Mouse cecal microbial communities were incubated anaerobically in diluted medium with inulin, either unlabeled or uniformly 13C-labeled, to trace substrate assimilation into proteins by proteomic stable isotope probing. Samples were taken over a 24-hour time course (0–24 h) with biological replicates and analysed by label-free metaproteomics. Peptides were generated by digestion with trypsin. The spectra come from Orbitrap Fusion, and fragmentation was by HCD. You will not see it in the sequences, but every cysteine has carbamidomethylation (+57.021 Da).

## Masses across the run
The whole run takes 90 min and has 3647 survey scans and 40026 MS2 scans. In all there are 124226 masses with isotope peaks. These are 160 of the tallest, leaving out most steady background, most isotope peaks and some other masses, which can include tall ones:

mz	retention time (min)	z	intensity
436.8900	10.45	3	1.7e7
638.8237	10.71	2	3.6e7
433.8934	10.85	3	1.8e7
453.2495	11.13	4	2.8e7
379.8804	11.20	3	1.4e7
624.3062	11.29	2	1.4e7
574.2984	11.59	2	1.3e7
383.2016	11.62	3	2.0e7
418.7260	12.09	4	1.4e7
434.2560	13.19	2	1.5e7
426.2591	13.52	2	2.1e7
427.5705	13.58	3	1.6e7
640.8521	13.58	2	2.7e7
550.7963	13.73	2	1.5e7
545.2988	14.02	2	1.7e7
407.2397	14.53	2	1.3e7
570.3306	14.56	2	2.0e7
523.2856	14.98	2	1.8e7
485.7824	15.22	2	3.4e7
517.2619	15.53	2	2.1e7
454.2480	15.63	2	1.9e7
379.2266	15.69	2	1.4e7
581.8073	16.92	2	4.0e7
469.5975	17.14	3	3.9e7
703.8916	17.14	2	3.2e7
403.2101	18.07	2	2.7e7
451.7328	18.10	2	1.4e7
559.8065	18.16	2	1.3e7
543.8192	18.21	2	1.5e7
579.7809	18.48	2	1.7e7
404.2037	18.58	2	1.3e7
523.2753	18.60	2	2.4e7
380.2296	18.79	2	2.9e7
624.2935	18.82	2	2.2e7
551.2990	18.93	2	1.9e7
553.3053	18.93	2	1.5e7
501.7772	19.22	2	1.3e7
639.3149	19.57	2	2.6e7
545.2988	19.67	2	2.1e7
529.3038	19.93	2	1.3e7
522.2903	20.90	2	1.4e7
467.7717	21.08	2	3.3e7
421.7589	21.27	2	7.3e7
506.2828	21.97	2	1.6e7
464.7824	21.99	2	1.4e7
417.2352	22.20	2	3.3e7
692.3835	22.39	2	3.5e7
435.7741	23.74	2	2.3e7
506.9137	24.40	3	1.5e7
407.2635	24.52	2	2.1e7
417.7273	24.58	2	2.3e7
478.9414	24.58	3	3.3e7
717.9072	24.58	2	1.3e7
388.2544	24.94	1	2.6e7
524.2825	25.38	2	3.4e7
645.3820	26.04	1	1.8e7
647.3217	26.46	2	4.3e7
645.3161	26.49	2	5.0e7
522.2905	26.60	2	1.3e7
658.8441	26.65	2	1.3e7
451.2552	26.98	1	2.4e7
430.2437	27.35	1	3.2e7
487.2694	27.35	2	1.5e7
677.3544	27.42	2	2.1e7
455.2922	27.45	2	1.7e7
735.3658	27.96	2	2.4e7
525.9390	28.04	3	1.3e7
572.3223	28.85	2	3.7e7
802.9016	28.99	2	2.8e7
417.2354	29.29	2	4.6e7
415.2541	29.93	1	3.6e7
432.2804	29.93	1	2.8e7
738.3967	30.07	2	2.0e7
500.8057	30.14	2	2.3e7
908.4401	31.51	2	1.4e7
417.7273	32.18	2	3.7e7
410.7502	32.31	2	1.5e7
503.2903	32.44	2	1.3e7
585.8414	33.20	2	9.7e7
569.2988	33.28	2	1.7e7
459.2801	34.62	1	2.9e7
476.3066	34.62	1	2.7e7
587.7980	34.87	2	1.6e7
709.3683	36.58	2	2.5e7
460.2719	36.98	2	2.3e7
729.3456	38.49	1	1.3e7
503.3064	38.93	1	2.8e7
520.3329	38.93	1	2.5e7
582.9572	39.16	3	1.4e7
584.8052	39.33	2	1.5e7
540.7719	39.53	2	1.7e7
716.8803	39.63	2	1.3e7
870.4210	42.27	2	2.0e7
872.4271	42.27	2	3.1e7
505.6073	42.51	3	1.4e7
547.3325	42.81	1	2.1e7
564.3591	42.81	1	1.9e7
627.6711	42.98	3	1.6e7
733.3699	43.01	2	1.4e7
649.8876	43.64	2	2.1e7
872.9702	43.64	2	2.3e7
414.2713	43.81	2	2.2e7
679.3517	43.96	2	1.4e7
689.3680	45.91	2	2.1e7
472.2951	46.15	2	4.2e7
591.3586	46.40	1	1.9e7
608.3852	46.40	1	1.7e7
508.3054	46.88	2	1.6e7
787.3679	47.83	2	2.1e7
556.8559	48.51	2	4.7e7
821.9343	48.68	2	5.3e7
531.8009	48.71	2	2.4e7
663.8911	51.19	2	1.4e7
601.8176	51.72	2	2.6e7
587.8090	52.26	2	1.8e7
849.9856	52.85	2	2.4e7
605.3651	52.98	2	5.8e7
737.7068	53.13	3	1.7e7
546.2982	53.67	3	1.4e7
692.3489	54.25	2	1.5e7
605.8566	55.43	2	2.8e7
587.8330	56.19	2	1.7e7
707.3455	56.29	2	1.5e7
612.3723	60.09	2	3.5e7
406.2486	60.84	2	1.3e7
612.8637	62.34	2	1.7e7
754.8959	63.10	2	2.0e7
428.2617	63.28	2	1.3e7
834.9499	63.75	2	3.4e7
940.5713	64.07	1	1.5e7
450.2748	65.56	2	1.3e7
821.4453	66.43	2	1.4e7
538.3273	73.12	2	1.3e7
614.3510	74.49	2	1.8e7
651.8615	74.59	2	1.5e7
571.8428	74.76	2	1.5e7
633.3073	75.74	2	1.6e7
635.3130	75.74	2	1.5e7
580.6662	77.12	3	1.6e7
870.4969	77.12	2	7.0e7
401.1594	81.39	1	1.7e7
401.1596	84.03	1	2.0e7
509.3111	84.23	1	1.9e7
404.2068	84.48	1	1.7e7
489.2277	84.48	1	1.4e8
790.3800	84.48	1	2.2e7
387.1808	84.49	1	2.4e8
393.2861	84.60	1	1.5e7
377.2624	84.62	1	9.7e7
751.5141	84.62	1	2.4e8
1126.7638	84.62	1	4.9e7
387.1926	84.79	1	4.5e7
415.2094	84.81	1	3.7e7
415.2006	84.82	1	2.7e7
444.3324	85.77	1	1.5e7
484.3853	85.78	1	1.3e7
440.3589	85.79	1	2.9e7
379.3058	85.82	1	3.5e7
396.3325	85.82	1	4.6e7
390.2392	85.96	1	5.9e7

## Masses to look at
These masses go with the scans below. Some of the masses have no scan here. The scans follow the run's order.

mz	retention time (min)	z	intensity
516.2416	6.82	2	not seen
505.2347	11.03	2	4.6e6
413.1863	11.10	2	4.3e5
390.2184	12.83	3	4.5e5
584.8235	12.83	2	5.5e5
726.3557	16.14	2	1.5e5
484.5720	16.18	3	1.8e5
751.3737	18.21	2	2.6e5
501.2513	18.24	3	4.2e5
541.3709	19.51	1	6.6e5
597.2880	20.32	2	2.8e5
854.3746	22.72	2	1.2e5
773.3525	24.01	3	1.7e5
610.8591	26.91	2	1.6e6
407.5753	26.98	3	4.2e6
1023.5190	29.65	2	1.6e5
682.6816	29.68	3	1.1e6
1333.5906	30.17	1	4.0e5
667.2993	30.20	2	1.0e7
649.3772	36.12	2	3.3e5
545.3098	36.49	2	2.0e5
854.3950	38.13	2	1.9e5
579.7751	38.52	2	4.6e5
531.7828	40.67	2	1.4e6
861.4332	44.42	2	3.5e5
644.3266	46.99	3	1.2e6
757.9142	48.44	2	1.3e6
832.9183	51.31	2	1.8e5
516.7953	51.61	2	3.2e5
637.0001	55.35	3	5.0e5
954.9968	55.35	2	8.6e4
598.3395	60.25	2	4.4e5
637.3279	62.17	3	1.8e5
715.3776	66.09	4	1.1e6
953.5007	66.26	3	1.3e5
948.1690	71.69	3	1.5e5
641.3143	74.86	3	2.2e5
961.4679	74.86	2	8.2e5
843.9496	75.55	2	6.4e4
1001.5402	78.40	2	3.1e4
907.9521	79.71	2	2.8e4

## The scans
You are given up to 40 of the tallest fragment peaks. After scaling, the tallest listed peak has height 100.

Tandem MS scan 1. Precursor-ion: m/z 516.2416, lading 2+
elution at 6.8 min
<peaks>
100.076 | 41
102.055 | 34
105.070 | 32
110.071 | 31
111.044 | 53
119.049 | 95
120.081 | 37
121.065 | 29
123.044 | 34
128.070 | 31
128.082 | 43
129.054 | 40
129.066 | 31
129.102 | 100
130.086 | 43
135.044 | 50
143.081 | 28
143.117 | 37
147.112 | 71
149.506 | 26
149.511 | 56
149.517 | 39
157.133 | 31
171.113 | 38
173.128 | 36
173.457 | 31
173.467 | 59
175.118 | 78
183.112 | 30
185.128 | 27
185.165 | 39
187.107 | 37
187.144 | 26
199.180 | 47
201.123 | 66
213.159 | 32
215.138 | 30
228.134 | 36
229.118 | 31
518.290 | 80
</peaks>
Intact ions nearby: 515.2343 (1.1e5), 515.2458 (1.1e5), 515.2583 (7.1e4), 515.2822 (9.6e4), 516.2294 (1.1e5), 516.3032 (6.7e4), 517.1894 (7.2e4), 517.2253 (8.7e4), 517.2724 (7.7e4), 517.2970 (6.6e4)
What each peak is: nothing assigned
Candidates: unidentified

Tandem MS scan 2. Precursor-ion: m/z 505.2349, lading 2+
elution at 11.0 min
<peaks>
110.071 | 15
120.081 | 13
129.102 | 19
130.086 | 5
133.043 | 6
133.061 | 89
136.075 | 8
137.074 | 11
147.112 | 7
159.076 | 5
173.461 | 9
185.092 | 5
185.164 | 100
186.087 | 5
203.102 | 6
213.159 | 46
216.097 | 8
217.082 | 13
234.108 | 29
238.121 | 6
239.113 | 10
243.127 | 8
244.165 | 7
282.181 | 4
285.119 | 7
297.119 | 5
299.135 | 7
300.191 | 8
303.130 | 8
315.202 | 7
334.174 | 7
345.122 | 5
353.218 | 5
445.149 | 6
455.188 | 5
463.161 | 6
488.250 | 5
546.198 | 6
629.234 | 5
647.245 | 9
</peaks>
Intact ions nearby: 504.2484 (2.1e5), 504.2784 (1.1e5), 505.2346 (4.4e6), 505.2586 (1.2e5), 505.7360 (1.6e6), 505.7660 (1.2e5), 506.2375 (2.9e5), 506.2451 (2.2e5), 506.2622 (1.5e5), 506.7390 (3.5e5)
What each peak is:
m/z 133.043: imm. C(cam)
m/z 133.061: y(1)
m/z 159.076: int. SA
m/z 185.092: int. TT-H2O
m/z 185.164: a(2)
m/z 203.102: int. TT
m/z 213.159: b(2)
m/z 216.097: y(2)-H2O
m/z 217.082: y(2)-NH3
m/z 234.108: y(2)
m/z 282.181: b(3)-H2O
m/z 300.191: b(3)
m/z 303.130: int. SAGS
m/z 353.218: b(4)-H2O
Candidates: {"IVSAGSCTTN": "moderate"}

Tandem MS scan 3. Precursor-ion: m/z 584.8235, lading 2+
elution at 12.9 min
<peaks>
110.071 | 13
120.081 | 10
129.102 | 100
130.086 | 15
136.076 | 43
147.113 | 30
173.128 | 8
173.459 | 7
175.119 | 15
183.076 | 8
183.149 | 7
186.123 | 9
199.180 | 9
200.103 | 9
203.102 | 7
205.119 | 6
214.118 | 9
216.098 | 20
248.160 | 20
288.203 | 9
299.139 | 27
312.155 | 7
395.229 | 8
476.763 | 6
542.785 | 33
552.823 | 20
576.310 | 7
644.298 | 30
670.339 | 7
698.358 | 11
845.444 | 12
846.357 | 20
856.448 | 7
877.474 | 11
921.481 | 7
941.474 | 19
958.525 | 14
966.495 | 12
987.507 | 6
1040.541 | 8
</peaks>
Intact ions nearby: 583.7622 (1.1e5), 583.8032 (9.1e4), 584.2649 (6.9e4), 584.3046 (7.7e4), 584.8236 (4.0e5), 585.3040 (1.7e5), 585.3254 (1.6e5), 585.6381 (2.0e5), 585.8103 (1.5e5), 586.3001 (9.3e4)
What each peak is:
m/z 120.081: imm. F
m/z 129.102: y(1)-H2O
m/z 130.086: y(1)-NH3
m/z 147.113: y(1)
m/z 248.160: y(2)
m/z 395.229: y(3)
m/z 552.823: precursor-CH4SO++
m/z 576.310: precursor-NH3++
m/z 877.474: y(8)-CH4SO
m/z 921.481: b(8)
m/z 941.474: y(8)
m/z 1040.541: y(9)
Candidates: {"KVGM[+15.9949]TQIFTK": "very high"}

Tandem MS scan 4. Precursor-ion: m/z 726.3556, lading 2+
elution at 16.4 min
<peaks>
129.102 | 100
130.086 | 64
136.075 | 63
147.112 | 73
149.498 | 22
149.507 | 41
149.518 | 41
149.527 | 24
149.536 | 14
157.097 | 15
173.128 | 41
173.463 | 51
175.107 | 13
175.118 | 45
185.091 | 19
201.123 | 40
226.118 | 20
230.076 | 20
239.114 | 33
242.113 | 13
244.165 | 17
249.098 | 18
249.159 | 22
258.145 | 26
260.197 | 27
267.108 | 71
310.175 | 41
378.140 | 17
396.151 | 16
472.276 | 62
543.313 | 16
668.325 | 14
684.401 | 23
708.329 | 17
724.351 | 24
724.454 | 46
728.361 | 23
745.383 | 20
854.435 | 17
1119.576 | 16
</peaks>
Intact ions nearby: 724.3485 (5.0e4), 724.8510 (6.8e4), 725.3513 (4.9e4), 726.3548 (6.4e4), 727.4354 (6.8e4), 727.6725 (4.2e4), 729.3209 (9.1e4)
What each peak is:
m/z 129.102: y(1)-H2O
m/z 130.086: y(1)-NH3
m/z 147.112: y(1)
m/z 173.128: a(2)
m/z 201.123: b(2)
m/z 258.145: b(3)
m/z 260.197: y(2)
Candidates: {"SLGMDQKDETSIK": "high"}

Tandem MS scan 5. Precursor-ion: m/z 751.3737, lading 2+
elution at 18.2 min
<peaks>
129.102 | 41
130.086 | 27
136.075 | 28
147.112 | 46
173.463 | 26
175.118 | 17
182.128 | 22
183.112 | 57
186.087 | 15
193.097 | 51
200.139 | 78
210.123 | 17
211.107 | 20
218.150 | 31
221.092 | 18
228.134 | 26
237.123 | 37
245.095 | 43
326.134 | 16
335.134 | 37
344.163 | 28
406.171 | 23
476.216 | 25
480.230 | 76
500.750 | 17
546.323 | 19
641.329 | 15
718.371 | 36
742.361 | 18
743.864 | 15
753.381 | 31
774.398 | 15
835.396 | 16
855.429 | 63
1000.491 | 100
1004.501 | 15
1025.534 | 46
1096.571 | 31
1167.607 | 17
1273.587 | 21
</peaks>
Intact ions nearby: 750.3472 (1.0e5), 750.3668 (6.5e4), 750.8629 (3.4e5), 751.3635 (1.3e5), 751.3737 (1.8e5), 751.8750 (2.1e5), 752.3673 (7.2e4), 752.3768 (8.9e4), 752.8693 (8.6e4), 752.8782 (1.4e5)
What each peak is:
m/z 129.102: y(1)-H2O
m/z 130.086: y(1)-NH3
m/z 136.075: imm. Y
m/z 147.112: y(1)
m/z 193.097: a(2)
m/z 200.139: y(2)-H2O
m/z 218.150: y(2)
m/z 221.092: b(2)
m/z 335.134: b(3)
m/z 406.171: b(4)
m/z 546.323: y(5)
m/z 641.329: y(13)++
m/z 718.371: y(7)
m/z 742.361: precursor-H2O++
m/z 855.429: y(8)
m/z 1025.534: y(10)
m/z 1096.571: y(11)
m/z 1167.607: y(12)
Candidates: {"GYNAAGIHGDLSQAK": "very high"}

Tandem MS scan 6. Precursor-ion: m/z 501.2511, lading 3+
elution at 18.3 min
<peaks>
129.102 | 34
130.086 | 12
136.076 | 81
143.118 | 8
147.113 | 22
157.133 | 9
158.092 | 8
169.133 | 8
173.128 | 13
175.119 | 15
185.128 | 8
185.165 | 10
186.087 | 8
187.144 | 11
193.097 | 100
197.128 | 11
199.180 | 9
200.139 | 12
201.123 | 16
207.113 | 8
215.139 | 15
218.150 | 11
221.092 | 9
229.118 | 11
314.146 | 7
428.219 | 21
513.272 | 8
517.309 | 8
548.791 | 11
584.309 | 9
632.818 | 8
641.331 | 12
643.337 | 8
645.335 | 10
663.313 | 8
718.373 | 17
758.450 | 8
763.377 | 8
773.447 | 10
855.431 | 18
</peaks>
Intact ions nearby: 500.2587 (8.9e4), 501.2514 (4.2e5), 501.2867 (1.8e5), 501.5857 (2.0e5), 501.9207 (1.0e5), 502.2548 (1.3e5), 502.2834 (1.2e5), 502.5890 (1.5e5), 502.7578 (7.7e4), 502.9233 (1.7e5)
Same neutral mass as scan 5, in a different charge state and at about the same time. The peaks in common include that scan's b(2), y(1), y(2), y(7), y(8) and y(13)++.
What each peak is:
m/z 129.102: y(1)-H2O
m/z 130.086: y(1)-NH3
m/z 136.076: imm. Y
m/z 147.113: y(1)
m/z 158.092: int. NA-CO
m/z 186.087: int. NA
m/z 193.097: a(2)
m/z 200.139: y(2)-H2O
m/z 201.123: y(2)-NH3
m/z 218.150: y(2)
m/z 221.092: b(2)
m/z 229.118: int. DL
m/z 314.146: int. NAAG
m/z 428.219: y(8)++
m/z 513.272: y(10)++
m/z 548.791: y(11)++
m/z 584.309: y(12)++
m/z 632.818: y(13)-NH3++
m/z 641.331: y(13)++
m/z 643.337: y(6)-H2O
m/z 718.373: y(7)
m/z 855.431: y(8)
Candidates: {"GYNAAGIHGDLSQAK": "very high"}

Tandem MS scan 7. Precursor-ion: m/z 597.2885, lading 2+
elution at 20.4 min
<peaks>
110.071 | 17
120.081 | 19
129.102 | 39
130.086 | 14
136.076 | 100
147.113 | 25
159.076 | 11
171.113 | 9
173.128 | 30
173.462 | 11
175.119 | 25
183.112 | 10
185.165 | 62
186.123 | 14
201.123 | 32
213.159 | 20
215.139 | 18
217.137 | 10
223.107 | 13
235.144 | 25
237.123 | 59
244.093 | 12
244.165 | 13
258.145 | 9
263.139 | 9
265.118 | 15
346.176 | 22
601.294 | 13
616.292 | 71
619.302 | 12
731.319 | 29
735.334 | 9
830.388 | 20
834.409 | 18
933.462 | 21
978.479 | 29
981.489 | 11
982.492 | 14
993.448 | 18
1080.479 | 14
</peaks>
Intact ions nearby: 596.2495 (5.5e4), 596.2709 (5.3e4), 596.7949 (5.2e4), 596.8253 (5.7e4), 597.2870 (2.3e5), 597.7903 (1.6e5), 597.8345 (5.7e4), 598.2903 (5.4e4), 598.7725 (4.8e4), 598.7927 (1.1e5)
What each peak is:
m/z 129.102: y(1)-H2O
m/z 130.086: y(1)-NH3
m/z 136.076: imm. Y
m/z 147.113: y(1)
m/z 173.128: a(2)
m/z 183.112: b(2)-H2O
m/z 201.123: b(2)
m/z 235.144: int. YV-CO
m/z 244.093: int. DQ
m/z 258.145: y(2)-H2O
m/z 263.139: int. YV
m/z 346.176: b(3)-H2O
m/z 616.292: y(5)
m/z 731.319: y(6)
m/z 830.388: y(7)
m/z 993.448: y(8)
m/z 1080.479: y(9)
Candidates: {"LSYVDPDQEK": "very high"}

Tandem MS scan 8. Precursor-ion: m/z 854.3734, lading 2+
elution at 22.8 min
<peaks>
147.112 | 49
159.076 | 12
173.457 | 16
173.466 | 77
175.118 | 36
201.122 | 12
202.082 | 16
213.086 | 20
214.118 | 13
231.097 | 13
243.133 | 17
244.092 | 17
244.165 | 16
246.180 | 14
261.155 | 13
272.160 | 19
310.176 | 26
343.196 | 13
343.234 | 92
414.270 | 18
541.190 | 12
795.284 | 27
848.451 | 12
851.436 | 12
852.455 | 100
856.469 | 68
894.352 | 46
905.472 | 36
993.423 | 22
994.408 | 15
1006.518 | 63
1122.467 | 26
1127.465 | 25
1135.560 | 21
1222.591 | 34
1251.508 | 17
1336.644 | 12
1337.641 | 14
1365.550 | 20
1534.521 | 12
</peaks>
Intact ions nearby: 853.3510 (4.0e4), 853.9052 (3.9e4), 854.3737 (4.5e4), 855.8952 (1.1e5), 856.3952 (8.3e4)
What each peak is:
m/z 159.076: b(2)
m/z 175.118: y(1)
m/z 244.165: a(3)
m/z 272.160: b(3)
m/z 343.196: b(4)
m/z 795.284: y(6)
m/z 894.352: y(7)
m/z 993.423: y(8)
m/z 1122.467: y(9)
m/z 1251.508: y(10)
m/z 1365.550: y(11)
Candidates: {"TGLANEEVVNGCCER": "very high"}

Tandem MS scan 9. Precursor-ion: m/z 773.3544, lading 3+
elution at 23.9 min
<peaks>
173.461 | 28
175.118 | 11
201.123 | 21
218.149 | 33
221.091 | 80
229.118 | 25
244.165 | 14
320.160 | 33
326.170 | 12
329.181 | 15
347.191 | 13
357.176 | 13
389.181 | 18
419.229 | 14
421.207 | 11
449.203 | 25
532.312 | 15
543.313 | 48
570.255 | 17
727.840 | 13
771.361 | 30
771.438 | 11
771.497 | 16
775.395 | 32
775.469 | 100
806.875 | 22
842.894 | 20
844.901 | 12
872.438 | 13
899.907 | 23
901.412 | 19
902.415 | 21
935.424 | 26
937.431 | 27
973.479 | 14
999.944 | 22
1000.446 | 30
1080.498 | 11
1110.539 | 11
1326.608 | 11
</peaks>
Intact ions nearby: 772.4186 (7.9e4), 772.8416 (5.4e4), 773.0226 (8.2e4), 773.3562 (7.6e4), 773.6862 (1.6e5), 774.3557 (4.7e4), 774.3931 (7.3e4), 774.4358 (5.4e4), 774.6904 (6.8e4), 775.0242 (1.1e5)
What each peak is:
m/z 201.123: y(2)-NH3
m/z 218.149: y(2)
m/z 221.091: b(2)
m/z 229.118: int. VE
m/z 320.160: b(3)
m/z 326.170: int. EPV
m/z 329.181: y(3)-H2O
m/z 347.191: y(3)
m/z 357.176: int. GVEA
m/z 421.207: a(4)
m/z 449.203: b(4)
m/z 543.313: y(5)
m/z 727.840: y(14)++
m/z 771.361: y(15)++
m/z 806.875: y(16)++
m/z 872.438: y(8)
m/z 899.907: y(18)++
m/z 935.424: y(19)++
m/z 973.479: y(9)
m/z 999.944: y(20)++
m/z 1000.446: y(20)++ M+1
m/z 1110.539: y(10)
m/z 1326.608: y(12)
Candidates: {"YGVEADAASGASEHTEAEPVEAK": "very high"}

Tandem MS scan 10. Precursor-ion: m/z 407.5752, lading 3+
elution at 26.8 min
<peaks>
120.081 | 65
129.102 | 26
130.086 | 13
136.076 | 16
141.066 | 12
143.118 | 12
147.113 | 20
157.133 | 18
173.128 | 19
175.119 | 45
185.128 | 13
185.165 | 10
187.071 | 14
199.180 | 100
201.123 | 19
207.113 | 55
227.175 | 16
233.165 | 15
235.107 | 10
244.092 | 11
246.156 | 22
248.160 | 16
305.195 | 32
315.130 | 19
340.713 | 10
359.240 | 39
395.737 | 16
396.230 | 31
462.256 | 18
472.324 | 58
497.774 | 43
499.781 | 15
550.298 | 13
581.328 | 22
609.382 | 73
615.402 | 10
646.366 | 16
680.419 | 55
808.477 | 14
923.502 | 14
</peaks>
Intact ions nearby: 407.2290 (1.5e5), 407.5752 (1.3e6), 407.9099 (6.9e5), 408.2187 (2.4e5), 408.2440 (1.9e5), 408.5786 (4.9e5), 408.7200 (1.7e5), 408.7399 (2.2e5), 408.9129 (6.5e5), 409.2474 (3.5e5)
What each peak is:
m/z 157.133: int. IA-CO
m/z 175.119: y(1)
m/z 185.128: int. IA
m/z 187.071: int. AD
m/z 199.180: a(2)
m/z 227.175: b(2)
m/z 244.092: int. DQ
m/z 246.156: y(2)
m/z 305.195: y(5)++
m/z 315.130: int. ADQ
m/z 340.713: y(6)++
m/z 359.240: y(3)
m/z 396.230: y(7)-NH3++
m/z 462.256: y(8)++
m/z 472.324: y(4)
m/z 497.774: y(9)++
m/z 609.382: y(5)
m/z 680.419: y(6)
m/z 808.477: y(7)
m/z 923.502: y(8)
Candidates: {"IIADQAHLLAR": "very high"}

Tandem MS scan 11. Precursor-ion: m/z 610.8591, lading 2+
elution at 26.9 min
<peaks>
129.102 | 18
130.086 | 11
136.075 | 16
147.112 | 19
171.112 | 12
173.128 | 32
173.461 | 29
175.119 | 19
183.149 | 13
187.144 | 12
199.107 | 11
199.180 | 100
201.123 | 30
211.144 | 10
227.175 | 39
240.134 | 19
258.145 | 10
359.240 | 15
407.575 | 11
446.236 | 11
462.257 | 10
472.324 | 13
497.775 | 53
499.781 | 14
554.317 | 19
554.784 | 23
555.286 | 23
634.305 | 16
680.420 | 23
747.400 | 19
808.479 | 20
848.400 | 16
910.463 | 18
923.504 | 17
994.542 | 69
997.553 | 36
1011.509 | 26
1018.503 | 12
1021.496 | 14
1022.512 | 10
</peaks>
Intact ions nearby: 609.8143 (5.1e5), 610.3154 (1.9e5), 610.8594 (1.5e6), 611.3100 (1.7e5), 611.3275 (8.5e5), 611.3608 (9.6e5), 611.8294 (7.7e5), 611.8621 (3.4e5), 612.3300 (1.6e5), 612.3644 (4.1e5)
Same neutral mass as scan 10, in a different charge state and at about the same time. Shared peaks include scan 10's y(1), y(3), y(4), y(6), y(7), y(8), y(8)++ and y(9)++.
What each peak is:
m/z 175.119: y(1)
m/z 199.180: a(2)
m/z 227.175: b(2)
m/z 359.240: y(3)
m/z 462.257: y(8)++
m/z 472.324: y(4)
m/z 497.775: y(9)++
m/z 554.317: y(10)++
m/z 680.420: y(6)
m/z 808.479: y(7)
m/z 923.504: y(8)
m/z 994.542: y(9)
Candidates: {"IIADQAHLLAR": "very high"}

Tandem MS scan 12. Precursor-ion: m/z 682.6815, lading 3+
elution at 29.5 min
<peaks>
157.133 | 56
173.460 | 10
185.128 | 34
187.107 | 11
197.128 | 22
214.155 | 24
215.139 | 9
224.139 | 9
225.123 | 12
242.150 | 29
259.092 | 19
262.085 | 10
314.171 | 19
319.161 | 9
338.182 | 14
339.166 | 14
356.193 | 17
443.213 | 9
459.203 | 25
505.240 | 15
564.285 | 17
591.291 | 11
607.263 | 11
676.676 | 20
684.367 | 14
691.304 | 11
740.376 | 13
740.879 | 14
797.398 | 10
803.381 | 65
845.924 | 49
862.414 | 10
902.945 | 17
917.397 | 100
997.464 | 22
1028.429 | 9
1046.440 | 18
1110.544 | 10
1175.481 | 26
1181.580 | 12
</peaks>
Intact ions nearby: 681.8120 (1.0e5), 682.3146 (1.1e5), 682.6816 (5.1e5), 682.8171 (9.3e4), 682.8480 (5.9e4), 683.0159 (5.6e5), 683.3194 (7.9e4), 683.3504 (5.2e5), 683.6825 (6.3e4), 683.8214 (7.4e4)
What each peak is:
m/z 157.133: int. AI-CO
m/z 185.128: int. AI
m/z 197.128: int. PV
m/z 214.155: a(2)
m/z 224.139: b(2)-H2O
m/z 225.123: b(2)-NH3
m/z 242.150: b(2)
m/z 338.182: b(3)-H2O
m/z 339.166: b(3)-NH3
m/z 356.193: b(3)
m/z 564.285: y(18)+++
m/z 591.291: y(12)++
m/z 607.263: y(6)
m/z 676.676: precursor-H2O+++
m/z 740.376: y(16)++
m/z 740.879: y(16)++ M+1
m/z 797.398: y(17)++
m/z 803.381: y(8)
m/z 845.924: y(18)++
m/z 902.945: y(19)++
m/z 997.464: y(10)
m/z 1110.544: y(11)
m/z 1181.580: y(12)
Candidates: {"QLNPNGGAIALGHPVGASGCR": "high"}

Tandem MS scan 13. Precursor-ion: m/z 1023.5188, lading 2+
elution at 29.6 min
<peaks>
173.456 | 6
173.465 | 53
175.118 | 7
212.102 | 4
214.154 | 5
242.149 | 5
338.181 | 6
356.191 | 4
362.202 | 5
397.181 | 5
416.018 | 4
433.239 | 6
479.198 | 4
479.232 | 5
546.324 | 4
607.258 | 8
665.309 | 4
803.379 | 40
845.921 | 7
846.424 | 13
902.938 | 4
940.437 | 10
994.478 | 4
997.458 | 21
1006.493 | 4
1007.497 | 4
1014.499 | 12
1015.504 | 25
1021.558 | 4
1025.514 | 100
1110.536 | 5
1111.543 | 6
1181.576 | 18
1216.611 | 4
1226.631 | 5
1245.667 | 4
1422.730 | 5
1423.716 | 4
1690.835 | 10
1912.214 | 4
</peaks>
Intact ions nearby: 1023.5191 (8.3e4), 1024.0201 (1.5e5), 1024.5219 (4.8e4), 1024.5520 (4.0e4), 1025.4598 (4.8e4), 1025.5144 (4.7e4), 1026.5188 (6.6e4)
The same neutral mass as scan 12, in a different charge state and at about the same time. Shared peaks include scan 12's b(3), y(6), y(8), y(10), y(11), y(12), y(18)++ and y(19)++.
What each peak is:
m/z 175.118: y(1)
m/z 214.154: a(2)
m/z 242.149: b(2)
m/z 338.181: b(3)-H2O
m/z 356.191: b(3)
m/z 397.181: int. PNGGA
m/z 479.198: y(4)
m/z 607.258: y(6)
m/z 803.379: y(8)
m/z 845.921: y(18)++
m/z 846.424: y(18)++ M+1
m/z 902.938: y(19)++
m/z 940.437: y(9)
m/z 997.458: y(10)
m/z 1014.499: precursor-H2O++
m/z 1110.536: y(11)
m/z 1111.543: y(11) M+1
m/z 1181.576: y(12)
m/z 1226.631: b(13)-NH3
m/z 1422.730: y(15)
m/z 1690.835: y(18)
Candidates: {"QLNPNGGAIALGHPVGASGCR": "very high"}

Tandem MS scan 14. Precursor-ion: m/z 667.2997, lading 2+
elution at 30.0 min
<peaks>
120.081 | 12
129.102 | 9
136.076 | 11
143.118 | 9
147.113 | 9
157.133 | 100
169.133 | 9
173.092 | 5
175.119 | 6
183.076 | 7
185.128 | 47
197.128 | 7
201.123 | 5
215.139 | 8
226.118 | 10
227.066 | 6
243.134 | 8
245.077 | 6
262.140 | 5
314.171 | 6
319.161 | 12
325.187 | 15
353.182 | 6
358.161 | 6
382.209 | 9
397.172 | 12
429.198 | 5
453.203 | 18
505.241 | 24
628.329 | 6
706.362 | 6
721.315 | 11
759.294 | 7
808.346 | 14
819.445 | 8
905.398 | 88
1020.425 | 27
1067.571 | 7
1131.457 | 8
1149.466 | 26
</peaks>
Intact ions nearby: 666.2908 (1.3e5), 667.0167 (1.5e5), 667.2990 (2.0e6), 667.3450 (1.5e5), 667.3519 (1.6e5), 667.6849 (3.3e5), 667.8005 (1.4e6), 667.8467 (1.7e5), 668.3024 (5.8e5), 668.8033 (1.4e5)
What each peak is:
m/z 129.102: y(1)-H2O
m/z 147.113: y(1)
m/z 157.133: a(2)
m/z 185.128: b(2)
m/z 215.139: int. LE-CO
m/z 227.066: int. ED-H2O
m/z 243.134: int. LE
m/z 245.077: int. ED
m/z 262.140: y(2)
m/z 314.171: b(3)
m/z 319.161: y(3)
m/z 358.161: int. LED
m/z 429.198: b(4)
m/z 453.203: y(8)++
m/z 505.241: y(4)
m/z 721.315: y(6)
m/z 808.346: y(7)
m/z 905.398: y(8)
m/z 1020.425: y(9)
m/z 1131.457: y(10)-H2O
m/z 1149.466: y(10)
Candidates: {"ALEDPSSEWGDK": "very high"}

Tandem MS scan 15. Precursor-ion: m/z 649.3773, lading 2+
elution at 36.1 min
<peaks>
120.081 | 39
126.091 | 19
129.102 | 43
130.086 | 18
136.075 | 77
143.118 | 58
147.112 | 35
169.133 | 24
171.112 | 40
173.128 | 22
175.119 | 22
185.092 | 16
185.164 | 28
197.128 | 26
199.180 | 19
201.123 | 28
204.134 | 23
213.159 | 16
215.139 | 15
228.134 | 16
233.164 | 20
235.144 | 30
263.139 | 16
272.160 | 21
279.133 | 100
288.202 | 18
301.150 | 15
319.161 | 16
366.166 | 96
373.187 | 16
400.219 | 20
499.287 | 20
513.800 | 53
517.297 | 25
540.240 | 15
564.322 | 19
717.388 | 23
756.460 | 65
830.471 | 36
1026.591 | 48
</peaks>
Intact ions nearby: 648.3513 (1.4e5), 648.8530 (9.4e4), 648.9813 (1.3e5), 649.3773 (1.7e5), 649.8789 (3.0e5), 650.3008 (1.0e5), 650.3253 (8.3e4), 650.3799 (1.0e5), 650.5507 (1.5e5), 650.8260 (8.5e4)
What each peak is:
m/z 129.102: y(1)-H2O
m/z 130.086: y(1)-NH3
m/z 143.118: a(2)
m/z 147.112: y(1)
m/z 171.112: b(2)
m/z 272.160: b(3)
m/z 513.800: y(10)++
m/z 564.322: y(11)++
m/z 717.388: y(7)
m/z 830.471: y(8)
m/z 1026.591: y(10)
Candidates: {"GITPVINTGIANK": "high"}

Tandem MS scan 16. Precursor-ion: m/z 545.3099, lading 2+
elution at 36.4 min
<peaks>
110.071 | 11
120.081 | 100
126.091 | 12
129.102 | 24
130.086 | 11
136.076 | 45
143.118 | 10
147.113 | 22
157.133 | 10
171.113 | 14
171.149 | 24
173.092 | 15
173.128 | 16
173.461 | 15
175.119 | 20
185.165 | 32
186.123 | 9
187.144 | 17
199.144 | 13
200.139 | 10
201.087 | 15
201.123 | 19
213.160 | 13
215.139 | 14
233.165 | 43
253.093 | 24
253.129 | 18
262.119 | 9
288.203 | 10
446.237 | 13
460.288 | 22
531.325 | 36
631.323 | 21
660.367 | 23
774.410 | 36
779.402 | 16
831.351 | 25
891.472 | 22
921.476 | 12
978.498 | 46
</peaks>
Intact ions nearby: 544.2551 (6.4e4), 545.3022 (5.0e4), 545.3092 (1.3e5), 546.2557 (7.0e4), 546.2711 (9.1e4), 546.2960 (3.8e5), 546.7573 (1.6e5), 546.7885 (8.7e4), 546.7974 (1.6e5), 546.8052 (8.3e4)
What each peak is:
m/z 120.081: imm. F
m/z 129.102: y(1)-H2O
m/z 130.086: y(1)-NH3
m/z 147.113: y(1)
m/z 171.149: a(2)
m/z 199.144: b(2)
m/z 200.139: y(2)-H2O
m/z 201.123: y(2)-NH3
m/z 446.237: y(8)++
m/z 631.323: y(6)
m/z 891.472: y(8)
Candidates: {"VVFIGPCVAK": "high"}

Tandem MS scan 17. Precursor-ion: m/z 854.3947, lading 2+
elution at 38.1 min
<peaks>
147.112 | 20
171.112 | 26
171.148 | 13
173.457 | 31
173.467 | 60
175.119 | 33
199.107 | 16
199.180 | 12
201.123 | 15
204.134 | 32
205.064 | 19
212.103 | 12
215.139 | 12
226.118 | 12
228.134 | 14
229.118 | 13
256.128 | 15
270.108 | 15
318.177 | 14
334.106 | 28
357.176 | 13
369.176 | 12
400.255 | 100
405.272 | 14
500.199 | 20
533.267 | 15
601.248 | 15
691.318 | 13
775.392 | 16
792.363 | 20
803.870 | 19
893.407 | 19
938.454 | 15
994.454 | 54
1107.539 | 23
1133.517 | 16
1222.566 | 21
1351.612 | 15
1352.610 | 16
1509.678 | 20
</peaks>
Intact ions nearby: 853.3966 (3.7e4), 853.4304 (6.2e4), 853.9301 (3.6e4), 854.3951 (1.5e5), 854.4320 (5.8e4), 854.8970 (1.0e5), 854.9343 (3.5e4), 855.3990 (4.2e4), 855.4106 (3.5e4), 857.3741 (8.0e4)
What each peak is:
m/z 171.112: a(2)
m/z 175.119: y(1)
m/z 199.107: b(2)
m/z 228.134: a(3)
m/z 256.128: b(3)
m/z 357.176: b(4)
m/z 500.199: int. PGTED
m/z 601.248: b(6)
m/z 691.318: y(6)
m/z 792.363: y(7)
m/z 803.870: y(15)++
m/z 893.407: y(8)
m/z 994.454: y(9)
m/z 1107.539: y(10)
m/z 1222.566: y(11)
m/z 1351.612: y(12)
m/z 1352.610: y(12) M+1
m/z 1509.678: y(14)
Candidates: {"TPGTEDITTTAWSGDR": "very high"}

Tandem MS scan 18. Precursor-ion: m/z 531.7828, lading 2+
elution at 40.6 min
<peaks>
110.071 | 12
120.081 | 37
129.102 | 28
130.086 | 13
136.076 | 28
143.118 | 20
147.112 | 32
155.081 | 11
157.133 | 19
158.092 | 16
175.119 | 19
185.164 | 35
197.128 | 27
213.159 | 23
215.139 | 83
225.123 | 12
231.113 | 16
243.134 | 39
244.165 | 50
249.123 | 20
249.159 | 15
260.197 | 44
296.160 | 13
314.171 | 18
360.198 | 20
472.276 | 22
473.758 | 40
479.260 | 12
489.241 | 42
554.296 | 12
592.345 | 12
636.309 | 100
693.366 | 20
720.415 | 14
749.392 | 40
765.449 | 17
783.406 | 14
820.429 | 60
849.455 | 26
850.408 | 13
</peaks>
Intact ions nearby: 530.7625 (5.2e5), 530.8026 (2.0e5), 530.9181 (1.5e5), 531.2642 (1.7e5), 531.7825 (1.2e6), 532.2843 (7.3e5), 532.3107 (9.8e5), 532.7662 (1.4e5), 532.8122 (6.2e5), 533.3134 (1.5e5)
What each peak is:
m/z 120.081: imm. F
m/z 158.092: y(1)-NH3
m/z 175.119: y(1)
m/z 215.139: a(2)
m/z 225.123: b(2)-H2O
m/z 243.134: b(2)
m/z 296.160: b(3)-H2O
m/z 314.171: b(3)
m/z 360.198: y(3)
m/z 489.241: y(4)
m/z 636.309: y(5)
m/z 749.392: y(6)
m/z 820.429: y(7)
Candidates: {"ELALFEQGR": "very high"}

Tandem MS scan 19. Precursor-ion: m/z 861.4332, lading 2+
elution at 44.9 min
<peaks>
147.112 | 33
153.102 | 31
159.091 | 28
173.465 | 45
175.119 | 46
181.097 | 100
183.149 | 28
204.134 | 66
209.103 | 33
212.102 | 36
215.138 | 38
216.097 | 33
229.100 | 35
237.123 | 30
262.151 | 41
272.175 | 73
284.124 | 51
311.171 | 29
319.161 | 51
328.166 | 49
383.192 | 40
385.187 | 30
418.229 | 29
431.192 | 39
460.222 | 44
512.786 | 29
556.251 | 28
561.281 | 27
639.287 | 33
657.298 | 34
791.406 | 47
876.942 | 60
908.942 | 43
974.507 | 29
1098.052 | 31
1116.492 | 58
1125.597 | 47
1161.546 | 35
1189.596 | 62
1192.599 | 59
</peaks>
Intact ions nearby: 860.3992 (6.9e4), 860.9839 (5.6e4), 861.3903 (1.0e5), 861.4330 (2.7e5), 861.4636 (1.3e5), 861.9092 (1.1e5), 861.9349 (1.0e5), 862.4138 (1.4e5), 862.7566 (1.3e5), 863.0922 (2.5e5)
What each peak is:
m/z 147.112: y(1)
m/z 204.134: y(2)
m/z 319.161: y(3)
m/z 418.229: y(4)
m/z 431.192: b(4)
m/z 1192.599: y(12)
Candidates: {"FPGEVTSTDTGIVVDGK": "high"}

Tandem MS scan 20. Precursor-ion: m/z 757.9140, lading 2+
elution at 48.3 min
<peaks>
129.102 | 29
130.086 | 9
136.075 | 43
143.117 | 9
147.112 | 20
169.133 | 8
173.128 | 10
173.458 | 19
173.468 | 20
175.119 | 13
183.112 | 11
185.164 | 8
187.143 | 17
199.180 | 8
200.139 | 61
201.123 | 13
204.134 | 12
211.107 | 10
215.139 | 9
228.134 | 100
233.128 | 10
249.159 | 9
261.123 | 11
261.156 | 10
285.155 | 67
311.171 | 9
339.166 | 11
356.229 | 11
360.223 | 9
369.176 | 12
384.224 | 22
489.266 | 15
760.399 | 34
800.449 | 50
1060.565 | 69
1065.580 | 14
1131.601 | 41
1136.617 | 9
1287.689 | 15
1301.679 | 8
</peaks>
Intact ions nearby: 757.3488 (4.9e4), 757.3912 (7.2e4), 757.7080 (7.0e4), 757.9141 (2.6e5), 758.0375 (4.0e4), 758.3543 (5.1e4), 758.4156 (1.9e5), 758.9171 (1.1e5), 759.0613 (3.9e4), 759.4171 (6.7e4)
What each peak is:
m/z 129.102: y(1)-H2O
m/z 130.086: y(1)-NH3
m/z 136.075: imm. Y
m/z 147.112: y(1)
m/z 187.143: int. TI-CO
m/z 200.139: a(2)
m/z 204.134: y(2)
m/z 211.107: b(2)-NH3
m/z 215.139: int. TI
m/z 228.134: b(2)
m/z 233.128: int. PY-CO
m/z 261.123: int. PY
m/z 261.156: y(3)
m/z 285.155: b(3)
m/z 356.229: a(4)
m/z 360.223: y(4)
m/z 384.224: b(4)
m/z 489.266: y(5)
m/z 800.449: y(8)
m/z 1060.565: y(10)
m/z 1131.601: y(11)
m/z 1287.689: y(13)
Candidates: {"NLGVAPYPTIEVGGK": "very high"}

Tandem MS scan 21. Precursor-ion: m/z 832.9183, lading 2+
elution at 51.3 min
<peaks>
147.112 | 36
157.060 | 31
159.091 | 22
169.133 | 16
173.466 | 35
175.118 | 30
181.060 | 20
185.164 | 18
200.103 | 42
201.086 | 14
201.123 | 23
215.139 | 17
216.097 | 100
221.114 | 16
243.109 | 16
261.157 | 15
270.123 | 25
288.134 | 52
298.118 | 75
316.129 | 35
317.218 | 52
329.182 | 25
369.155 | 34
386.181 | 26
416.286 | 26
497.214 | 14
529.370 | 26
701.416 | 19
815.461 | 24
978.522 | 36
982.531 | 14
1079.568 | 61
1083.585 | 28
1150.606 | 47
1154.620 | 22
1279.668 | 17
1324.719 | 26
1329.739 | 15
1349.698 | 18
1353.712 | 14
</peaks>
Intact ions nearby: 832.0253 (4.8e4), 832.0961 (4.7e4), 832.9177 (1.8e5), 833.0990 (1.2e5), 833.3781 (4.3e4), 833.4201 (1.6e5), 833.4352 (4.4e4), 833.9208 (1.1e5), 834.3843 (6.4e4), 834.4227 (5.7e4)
What each peak is:
m/z 147.112: y(1)
m/z 159.091: imm. W
m/z 200.103: int. AQ
m/z 288.134: a(2)
m/z 298.118: b(2)-H2O
m/z 316.129: b(2)
m/z 317.218: y(3)
m/z 369.155: b(3)-H2O
m/z 386.181: int. WAQ
m/z 416.286: y(4)
m/z 497.214: b(4)-H2O
m/z 529.370: y(5)
m/z 701.416: y(7)
m/z 815.461: y(8)
m/z 978.522: y(9)
m/z 1079.568: y(10)
m/z 1150.606: y(11)
m/z 1349.698: y(13)
Candidates: {"EWAQATYNGDLVGIK": "very high"}

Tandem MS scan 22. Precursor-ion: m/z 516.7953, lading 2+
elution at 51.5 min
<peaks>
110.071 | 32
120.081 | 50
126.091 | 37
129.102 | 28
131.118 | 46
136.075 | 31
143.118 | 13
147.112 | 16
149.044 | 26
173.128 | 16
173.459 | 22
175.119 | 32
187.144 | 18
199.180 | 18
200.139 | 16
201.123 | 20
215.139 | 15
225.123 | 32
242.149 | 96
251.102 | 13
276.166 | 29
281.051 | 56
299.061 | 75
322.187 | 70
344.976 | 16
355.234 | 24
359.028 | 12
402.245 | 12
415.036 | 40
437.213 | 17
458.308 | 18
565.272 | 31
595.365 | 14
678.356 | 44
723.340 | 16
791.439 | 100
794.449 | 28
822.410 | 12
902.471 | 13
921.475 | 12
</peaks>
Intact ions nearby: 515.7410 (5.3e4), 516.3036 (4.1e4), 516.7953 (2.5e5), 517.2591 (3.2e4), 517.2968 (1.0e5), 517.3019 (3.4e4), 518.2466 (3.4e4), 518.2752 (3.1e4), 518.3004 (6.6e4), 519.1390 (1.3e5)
What each peak is:
m/z 120.081: imm. F
m/z 175.119: y(1)
m/z 225.123: b(2)-NH3
m/z 242.149: b(2)
m/z 322.187: y(2)
m/z 355.234: b(3)
m/z 437.213: y(3)
m/z 565.272: y(4)
m/z 678.356: y(5)
m/z 791.439: y(6)
m/z 902.471: y(7)-NH3
Candidates: {"LQLLQDFR": "very high"}

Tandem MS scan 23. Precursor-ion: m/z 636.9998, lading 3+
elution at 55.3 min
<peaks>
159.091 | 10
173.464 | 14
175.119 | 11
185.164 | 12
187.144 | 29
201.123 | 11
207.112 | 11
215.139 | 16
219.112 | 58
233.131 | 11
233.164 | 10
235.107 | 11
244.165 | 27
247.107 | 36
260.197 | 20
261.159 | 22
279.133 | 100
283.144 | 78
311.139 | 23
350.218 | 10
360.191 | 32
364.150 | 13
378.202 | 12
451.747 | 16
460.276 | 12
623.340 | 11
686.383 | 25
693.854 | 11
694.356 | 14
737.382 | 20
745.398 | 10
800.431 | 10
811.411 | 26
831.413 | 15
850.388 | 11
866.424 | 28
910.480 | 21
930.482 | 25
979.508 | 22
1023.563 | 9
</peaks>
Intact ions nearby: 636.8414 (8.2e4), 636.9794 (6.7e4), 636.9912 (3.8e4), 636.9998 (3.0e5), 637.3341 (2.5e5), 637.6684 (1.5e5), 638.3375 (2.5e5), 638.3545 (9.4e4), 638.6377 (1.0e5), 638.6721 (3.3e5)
What each peak is:
m/z 260.197: y(2)
m/z 283.144: a(2)
m/z 311.139: b(2)
m/z 350.218: int. LVH
m/z 360.191: y(6)-H2O++
m/z 364.150: int. YAE
m/z 460.276: y(4)
m/z 623.340: y(5)
m/z 693.854: y(12)++
m/z 694.356: y(12)++ M+1
m/z 737.382: y(6)
m/z 831.413: b(7)
m/z 866.424: y(7)
m/z 930.482: b(8)
m/z 979.508: y(8)
Candidates: {"FYLVHNGVIENYAELK": "very high"}

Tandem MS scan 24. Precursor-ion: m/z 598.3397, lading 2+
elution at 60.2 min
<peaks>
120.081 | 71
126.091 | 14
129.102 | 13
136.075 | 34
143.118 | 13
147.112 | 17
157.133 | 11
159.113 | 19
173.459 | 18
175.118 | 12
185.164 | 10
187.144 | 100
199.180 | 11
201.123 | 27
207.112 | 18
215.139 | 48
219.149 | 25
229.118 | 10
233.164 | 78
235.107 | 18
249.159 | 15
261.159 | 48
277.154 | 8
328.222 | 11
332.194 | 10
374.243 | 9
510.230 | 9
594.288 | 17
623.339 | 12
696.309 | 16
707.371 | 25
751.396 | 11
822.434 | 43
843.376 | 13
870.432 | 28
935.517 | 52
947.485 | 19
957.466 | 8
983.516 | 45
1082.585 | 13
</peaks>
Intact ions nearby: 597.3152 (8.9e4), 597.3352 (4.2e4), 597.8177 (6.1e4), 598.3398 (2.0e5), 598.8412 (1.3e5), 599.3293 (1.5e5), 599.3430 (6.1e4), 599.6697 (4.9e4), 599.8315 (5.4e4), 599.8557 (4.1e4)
What each peak is:
m/z 120.081: imm. F
m/z 129.102: y(1)-H2O
m/z 147.112: y(1)
m/z 233.164: a(2)
m/z 261.159: b(2)
m/z 332.194: int. FLA
m/z 374.243: b(3)
m/z 623.339: y(5)
m/z 751.396: y(6)
m/z 822.434: y(7)
m/z 935.517: y(8)
m/z 1082.585: y(9)
Candidates: {"IFLAQFDTIK": "very high"}

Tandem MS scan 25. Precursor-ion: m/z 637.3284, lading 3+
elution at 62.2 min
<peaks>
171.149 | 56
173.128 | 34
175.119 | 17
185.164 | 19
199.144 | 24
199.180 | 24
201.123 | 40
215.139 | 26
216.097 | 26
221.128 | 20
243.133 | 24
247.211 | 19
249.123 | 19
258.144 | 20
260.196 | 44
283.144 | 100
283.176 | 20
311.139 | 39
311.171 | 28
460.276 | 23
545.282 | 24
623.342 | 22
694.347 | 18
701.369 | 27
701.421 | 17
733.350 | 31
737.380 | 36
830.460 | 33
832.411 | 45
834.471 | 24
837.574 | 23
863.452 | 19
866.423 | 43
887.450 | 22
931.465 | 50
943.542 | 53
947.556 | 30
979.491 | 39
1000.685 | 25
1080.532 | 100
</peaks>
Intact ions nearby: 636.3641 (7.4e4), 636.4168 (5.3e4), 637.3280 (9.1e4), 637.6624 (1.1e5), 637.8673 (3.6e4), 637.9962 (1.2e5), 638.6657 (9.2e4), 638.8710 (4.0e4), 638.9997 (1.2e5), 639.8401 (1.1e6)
Relative to scan 23, the neutral mass is about 0.99 Da heavier. Recurring here: that scan's b(2), y(2), y(4), y(5), y(6) and y(7). Shifted by that mass, divided by the ion's charge: that scan's b(8) to 931.465, y(12)++ to 694.347.
What each peak is:
m/z 260.196: y(2)
m/z 283.144: a(2)
m/z 311.139: b(2)
m/z 460.276: y(4)
m/z 623.342: y(5)
m/z 694.347: y(12)++
m/z 737.380: y(6)
m/z 866.423: y(7)
m/z 931.465: b(8)
Candidates: {"FYLVHN[+0.9840]GVIENYAELK": "high"}

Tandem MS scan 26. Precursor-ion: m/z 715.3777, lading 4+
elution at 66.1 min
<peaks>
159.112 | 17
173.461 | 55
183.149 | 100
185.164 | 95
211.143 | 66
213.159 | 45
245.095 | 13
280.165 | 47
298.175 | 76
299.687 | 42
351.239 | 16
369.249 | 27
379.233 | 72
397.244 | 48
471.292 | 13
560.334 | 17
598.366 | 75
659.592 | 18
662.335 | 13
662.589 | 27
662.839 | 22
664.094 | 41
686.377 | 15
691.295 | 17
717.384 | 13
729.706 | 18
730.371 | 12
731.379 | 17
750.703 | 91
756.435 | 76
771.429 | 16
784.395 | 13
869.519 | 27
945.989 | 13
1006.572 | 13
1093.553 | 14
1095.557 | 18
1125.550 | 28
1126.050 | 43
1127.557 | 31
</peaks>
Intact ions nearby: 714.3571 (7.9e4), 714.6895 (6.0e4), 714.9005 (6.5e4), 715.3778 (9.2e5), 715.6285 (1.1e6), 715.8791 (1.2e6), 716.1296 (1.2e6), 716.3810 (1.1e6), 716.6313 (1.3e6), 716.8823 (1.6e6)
What each peak is:
m/z 185.164: a(2)
m/z 213.159: b(2)
m/z 280.165: int. PLS-H2O
m/z 298.175: int. PLS
m/z 299.687: y(6)++
m/z 397.244: int. PLSV
m/z 560.334: y(11)++
m/z 598.366: y(6)
m/z 662.335: y(25)++++
m/z 662.589: y(25)++++ M+1
m/z 662.839: y(25)++++ M+2
m/z 686.377: y(13)++
m/z 750.703: y(21)+++
m/z 756.435: y(8)
m/z 771.429: y(15)++
m/z 869.519: y(9)
m/z 945.989: y(18)++
m/z 1006.572: y(10)
m/z 1093.553: y(21)-CH4SO++
m/z 1125.550: y(21)++
m/z 1126.050: y(21)++ M+1
Candidates: {"VLPLSVPM[+15.9949]DGEYGLHDIHIGTPAVVGR": "low", "VLPLSVPM[+15.9949]DGEYGLHDLHIGTPAVVGR": "low"}

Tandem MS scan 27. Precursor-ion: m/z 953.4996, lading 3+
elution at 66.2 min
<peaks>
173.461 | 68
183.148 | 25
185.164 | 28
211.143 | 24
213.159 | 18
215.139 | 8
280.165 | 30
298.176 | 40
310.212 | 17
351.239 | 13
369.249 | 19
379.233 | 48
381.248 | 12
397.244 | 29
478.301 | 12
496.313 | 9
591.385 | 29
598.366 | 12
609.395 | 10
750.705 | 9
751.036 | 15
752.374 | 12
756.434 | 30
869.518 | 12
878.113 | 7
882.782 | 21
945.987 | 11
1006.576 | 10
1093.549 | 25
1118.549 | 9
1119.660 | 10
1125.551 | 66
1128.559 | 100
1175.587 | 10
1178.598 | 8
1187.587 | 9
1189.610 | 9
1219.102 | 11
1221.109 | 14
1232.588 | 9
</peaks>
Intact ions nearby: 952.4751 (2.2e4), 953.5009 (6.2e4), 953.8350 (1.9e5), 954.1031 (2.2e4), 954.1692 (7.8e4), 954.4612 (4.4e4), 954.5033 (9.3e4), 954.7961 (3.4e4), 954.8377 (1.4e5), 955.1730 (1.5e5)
What each peak is:
m/z 185.164: a(2)
m/z 213.159: b(2)
m/z 280.165: int. PLS-H2O
m/z 298.176: int. PLS
m/z 310.212: b(3)
m/z 397.244: int. PLSV
m/z 591.385: b(6)-H2O
m/z 598.366: y(6)
m/z 609.395: b(6)
m/z 756.434: y(8)
m/z 869.518: y(9)
m/z 882.782: y(25)+++
m/z 945.987: y(18)++
m/z 1006.576: y(10)
m/z 1093.549: y(21)-CH4SO++
m/z 1119.660: y(11)
m/z 1125.551: y(21)++
Candidates: {"VLPLSVPM[+15.9949]DGEYGLHDIHIGTPAVVGR": "low", "VLPLSVPM[+15.9949]DGEYGLHDLHIGTPAVVGR": "low"}

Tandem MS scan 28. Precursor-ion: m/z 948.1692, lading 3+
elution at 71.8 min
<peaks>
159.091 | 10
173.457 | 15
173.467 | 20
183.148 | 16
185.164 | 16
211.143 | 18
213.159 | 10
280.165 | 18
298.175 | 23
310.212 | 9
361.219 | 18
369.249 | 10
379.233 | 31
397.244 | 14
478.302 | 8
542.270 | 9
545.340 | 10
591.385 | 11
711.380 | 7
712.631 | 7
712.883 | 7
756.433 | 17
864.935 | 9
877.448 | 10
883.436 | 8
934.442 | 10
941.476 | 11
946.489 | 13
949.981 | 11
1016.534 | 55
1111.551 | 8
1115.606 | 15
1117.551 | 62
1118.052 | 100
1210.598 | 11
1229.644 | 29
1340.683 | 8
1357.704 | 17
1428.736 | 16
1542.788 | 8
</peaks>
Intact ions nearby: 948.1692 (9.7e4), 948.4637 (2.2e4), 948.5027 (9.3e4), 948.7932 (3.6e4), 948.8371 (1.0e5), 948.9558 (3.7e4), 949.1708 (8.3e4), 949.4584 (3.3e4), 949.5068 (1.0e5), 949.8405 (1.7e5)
What each peak is:
m/z 185.164: a(2)
m/z 213.159: b(2)
m/z 310.212: b(3)
m/z 591.385: b(6)-H2O
m/z 756.433: y(8)
m/z 877.448: y(25)+++
m/z 1117.551: y(21)++
m/z 1118.052: y(21)++ M+1
m/z 1210.598: y(23)++
Candidates: {"VLPLSVPMDGEYGLHDIHIGTPAVVGR": "very low", "VLPLSVPMDGEYGLHDLHIGTPAVVGR": "very low"}

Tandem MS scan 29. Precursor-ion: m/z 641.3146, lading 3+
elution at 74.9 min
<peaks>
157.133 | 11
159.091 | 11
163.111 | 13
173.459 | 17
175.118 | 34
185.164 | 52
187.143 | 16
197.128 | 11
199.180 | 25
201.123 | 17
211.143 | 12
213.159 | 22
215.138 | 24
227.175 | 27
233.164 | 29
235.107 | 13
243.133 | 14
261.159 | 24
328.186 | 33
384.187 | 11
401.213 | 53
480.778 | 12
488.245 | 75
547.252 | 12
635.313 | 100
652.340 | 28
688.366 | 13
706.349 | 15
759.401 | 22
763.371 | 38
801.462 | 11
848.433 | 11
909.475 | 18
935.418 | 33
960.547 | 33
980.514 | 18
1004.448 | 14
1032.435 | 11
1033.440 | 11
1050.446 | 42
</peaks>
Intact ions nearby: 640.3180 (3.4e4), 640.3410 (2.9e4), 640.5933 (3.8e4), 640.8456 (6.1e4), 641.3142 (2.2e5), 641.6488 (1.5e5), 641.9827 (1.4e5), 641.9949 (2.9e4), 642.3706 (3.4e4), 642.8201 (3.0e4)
What each peak is:
m/z 175.118: y(1)
m/z 233.164: int. IF-CO
m/z 235.107: int. FS
m/z 261.159: int. IF
m/z 328.186: int. VDI
m/z 384.187: y(3)-NH3
m/z 401.213: y(3)
m/z 488.245: y(4)
m/z 635.313: y(5)
m/z 688.366: b(6)
m/z 706.349: y(6)
m/z 759.401: b(7)
m/z 763.371: y(7)
m/z 935.418: y(9)
m/z 1032.435: y(10)-H2O
m/z 1033.440: y(10)-H2O M+1
m/z 1050.446: y(10)
Candidates: {"VVDIFNALDGDGAFSPER": "very high"}

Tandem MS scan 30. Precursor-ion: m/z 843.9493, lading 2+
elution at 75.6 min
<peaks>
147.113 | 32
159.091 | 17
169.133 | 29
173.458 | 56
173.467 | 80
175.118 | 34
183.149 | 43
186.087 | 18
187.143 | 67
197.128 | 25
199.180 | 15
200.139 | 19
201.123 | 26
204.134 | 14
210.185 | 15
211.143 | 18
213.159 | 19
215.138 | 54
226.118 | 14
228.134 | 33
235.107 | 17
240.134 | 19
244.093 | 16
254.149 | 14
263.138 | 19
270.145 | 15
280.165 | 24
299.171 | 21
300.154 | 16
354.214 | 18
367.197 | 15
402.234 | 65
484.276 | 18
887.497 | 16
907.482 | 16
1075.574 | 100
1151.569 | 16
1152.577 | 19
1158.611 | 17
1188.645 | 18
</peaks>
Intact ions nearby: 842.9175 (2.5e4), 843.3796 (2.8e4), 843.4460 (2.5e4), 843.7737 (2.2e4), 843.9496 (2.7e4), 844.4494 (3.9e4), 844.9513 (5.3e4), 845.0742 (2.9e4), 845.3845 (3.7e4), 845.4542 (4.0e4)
What each peak is:
m/z 147.113: y(1)
m/z 200.139: y(2)-H2O
m/z 201.123: y(2)-NH3
m/z 299.171: b(4)
m/z 402.234: y(4)
m/z 887.497: y(8)
m/z 1158.611: y(11)
Candidates: {"AGLGMVDGVLQMIPSAK": "high"}

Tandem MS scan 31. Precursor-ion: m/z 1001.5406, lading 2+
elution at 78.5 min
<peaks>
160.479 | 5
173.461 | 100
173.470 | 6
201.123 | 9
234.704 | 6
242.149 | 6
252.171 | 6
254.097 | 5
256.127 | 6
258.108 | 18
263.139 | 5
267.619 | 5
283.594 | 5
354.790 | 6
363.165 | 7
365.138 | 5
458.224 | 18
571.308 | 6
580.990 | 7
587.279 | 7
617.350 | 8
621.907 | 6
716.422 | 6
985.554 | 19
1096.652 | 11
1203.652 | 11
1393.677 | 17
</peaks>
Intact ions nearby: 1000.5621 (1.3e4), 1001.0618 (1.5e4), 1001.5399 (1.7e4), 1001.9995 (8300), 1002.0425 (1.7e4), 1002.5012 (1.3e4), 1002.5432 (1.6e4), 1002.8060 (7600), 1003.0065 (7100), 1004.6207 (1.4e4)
What each peak is:
m/z 201.123: b(2)
m/z 256.127: int. PGT
m/z 458.224: b(4)
m/z 571.308: b(5)
m/z 617.350: y(5)
m/z 985.554: y(9)
m/z 1203.652: y(11)
Candidates: {"SIQEILDFAPGTIIELDK": "high"}

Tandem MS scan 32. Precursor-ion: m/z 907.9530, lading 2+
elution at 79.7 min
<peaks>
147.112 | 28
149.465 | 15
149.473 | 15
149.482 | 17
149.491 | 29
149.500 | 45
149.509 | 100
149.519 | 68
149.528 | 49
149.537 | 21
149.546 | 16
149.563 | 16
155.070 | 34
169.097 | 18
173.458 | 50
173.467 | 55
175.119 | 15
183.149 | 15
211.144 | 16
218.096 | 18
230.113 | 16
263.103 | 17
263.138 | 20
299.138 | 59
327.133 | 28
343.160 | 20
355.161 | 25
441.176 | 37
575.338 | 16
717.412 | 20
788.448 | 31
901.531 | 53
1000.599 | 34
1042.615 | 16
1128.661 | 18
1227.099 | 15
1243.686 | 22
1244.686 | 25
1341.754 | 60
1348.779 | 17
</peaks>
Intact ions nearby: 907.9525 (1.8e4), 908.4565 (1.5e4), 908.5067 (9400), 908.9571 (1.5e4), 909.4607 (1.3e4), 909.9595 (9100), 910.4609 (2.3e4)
What each peak is:
m/z 147.112: y(1)
m/z 299.138: a(2)
m/z 327.133: b(2)
m/z 343.160: int. DQV
m/z 441.176: b(3)
m/z 575.338: y(5)
m/z 717.412: y(7)
m/z 788.448: y(8)
m/z 901.531: y(9)
m/z 1000.599: y(10)
m/z 1128.661: y(11)
m/z 1243.686: y(12)
m/z 1244.686: y(12) M+1
Candidates: {"YYNMDQVIAAALESVK": "very high"}

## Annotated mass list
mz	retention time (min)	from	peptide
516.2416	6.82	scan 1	unassigned
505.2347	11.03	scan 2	IVSAGSCTTN (uncertain)
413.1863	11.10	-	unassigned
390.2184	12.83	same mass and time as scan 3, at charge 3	KVGM[+15.9949]TQIFTK
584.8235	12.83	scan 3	KVGM[+15.9949]TQIFTK
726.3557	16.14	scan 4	SLGMDQKDETSIK
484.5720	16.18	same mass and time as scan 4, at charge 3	SLGMDQKDETSIK
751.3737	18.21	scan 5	GYNAAGIHGDLSQAK
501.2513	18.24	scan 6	GYNAAGIHGDLSQAK
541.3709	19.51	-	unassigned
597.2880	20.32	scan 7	LSYVDPDQEK
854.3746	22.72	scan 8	TGLANEEVVNGCCER
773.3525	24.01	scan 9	YGVEADAASGASEHTEAEPVEAK
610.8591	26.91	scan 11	IIADQAHLLAR
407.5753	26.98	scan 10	IIADQAHLLAR
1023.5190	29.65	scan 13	QLNPNGGAIALGHPVGASGCR
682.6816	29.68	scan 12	QLNPNGGAIALGHPVGASGCR
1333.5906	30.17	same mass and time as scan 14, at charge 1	ALEDPSSEWGDK
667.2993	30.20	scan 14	ALEDPSSEWGDK
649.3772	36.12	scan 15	GITPVINTGIANK
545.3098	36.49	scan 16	VVFIGPCVAK
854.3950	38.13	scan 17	TPGTEDITTTAWSGDR
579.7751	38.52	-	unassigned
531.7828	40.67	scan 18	ELALFEQGR
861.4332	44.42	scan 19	FPGEVTSTDTGIVVDGK
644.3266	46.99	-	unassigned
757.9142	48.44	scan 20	NLGVAPYPTIEVGGK
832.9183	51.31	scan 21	EWAQATYNGDLVGIK
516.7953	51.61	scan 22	LQLLQDFR
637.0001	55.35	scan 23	FYLVHNGVIENYAELK
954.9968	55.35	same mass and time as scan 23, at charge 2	FYLVHNGVIENYAELK
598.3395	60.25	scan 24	IFLAQFDTIK
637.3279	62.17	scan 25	FYLVHN[+0.9840]GVIENYAELK
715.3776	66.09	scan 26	VLPLSVPM[+15.9949]DGEYGLHDIHIGTPAVVGR (I or L uncertain)
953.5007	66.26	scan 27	VLPLSVPM[+15.9949]DGEYGLHDIHIGTPAVVGR (I or L uncertain)
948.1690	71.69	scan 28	VLPLSVPMDGEYGLHDIHIGTPAVVGR (only a guess)
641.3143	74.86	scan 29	VVDIFNALDGDGAFSPER
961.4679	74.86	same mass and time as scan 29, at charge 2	VVDIFNALDGDGAFSPER
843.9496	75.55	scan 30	AGLGMVDGVLQMIPSAK
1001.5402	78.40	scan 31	SIQEILDFAPGTIIELDK
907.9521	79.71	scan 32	YYNMDQVIAAALESVK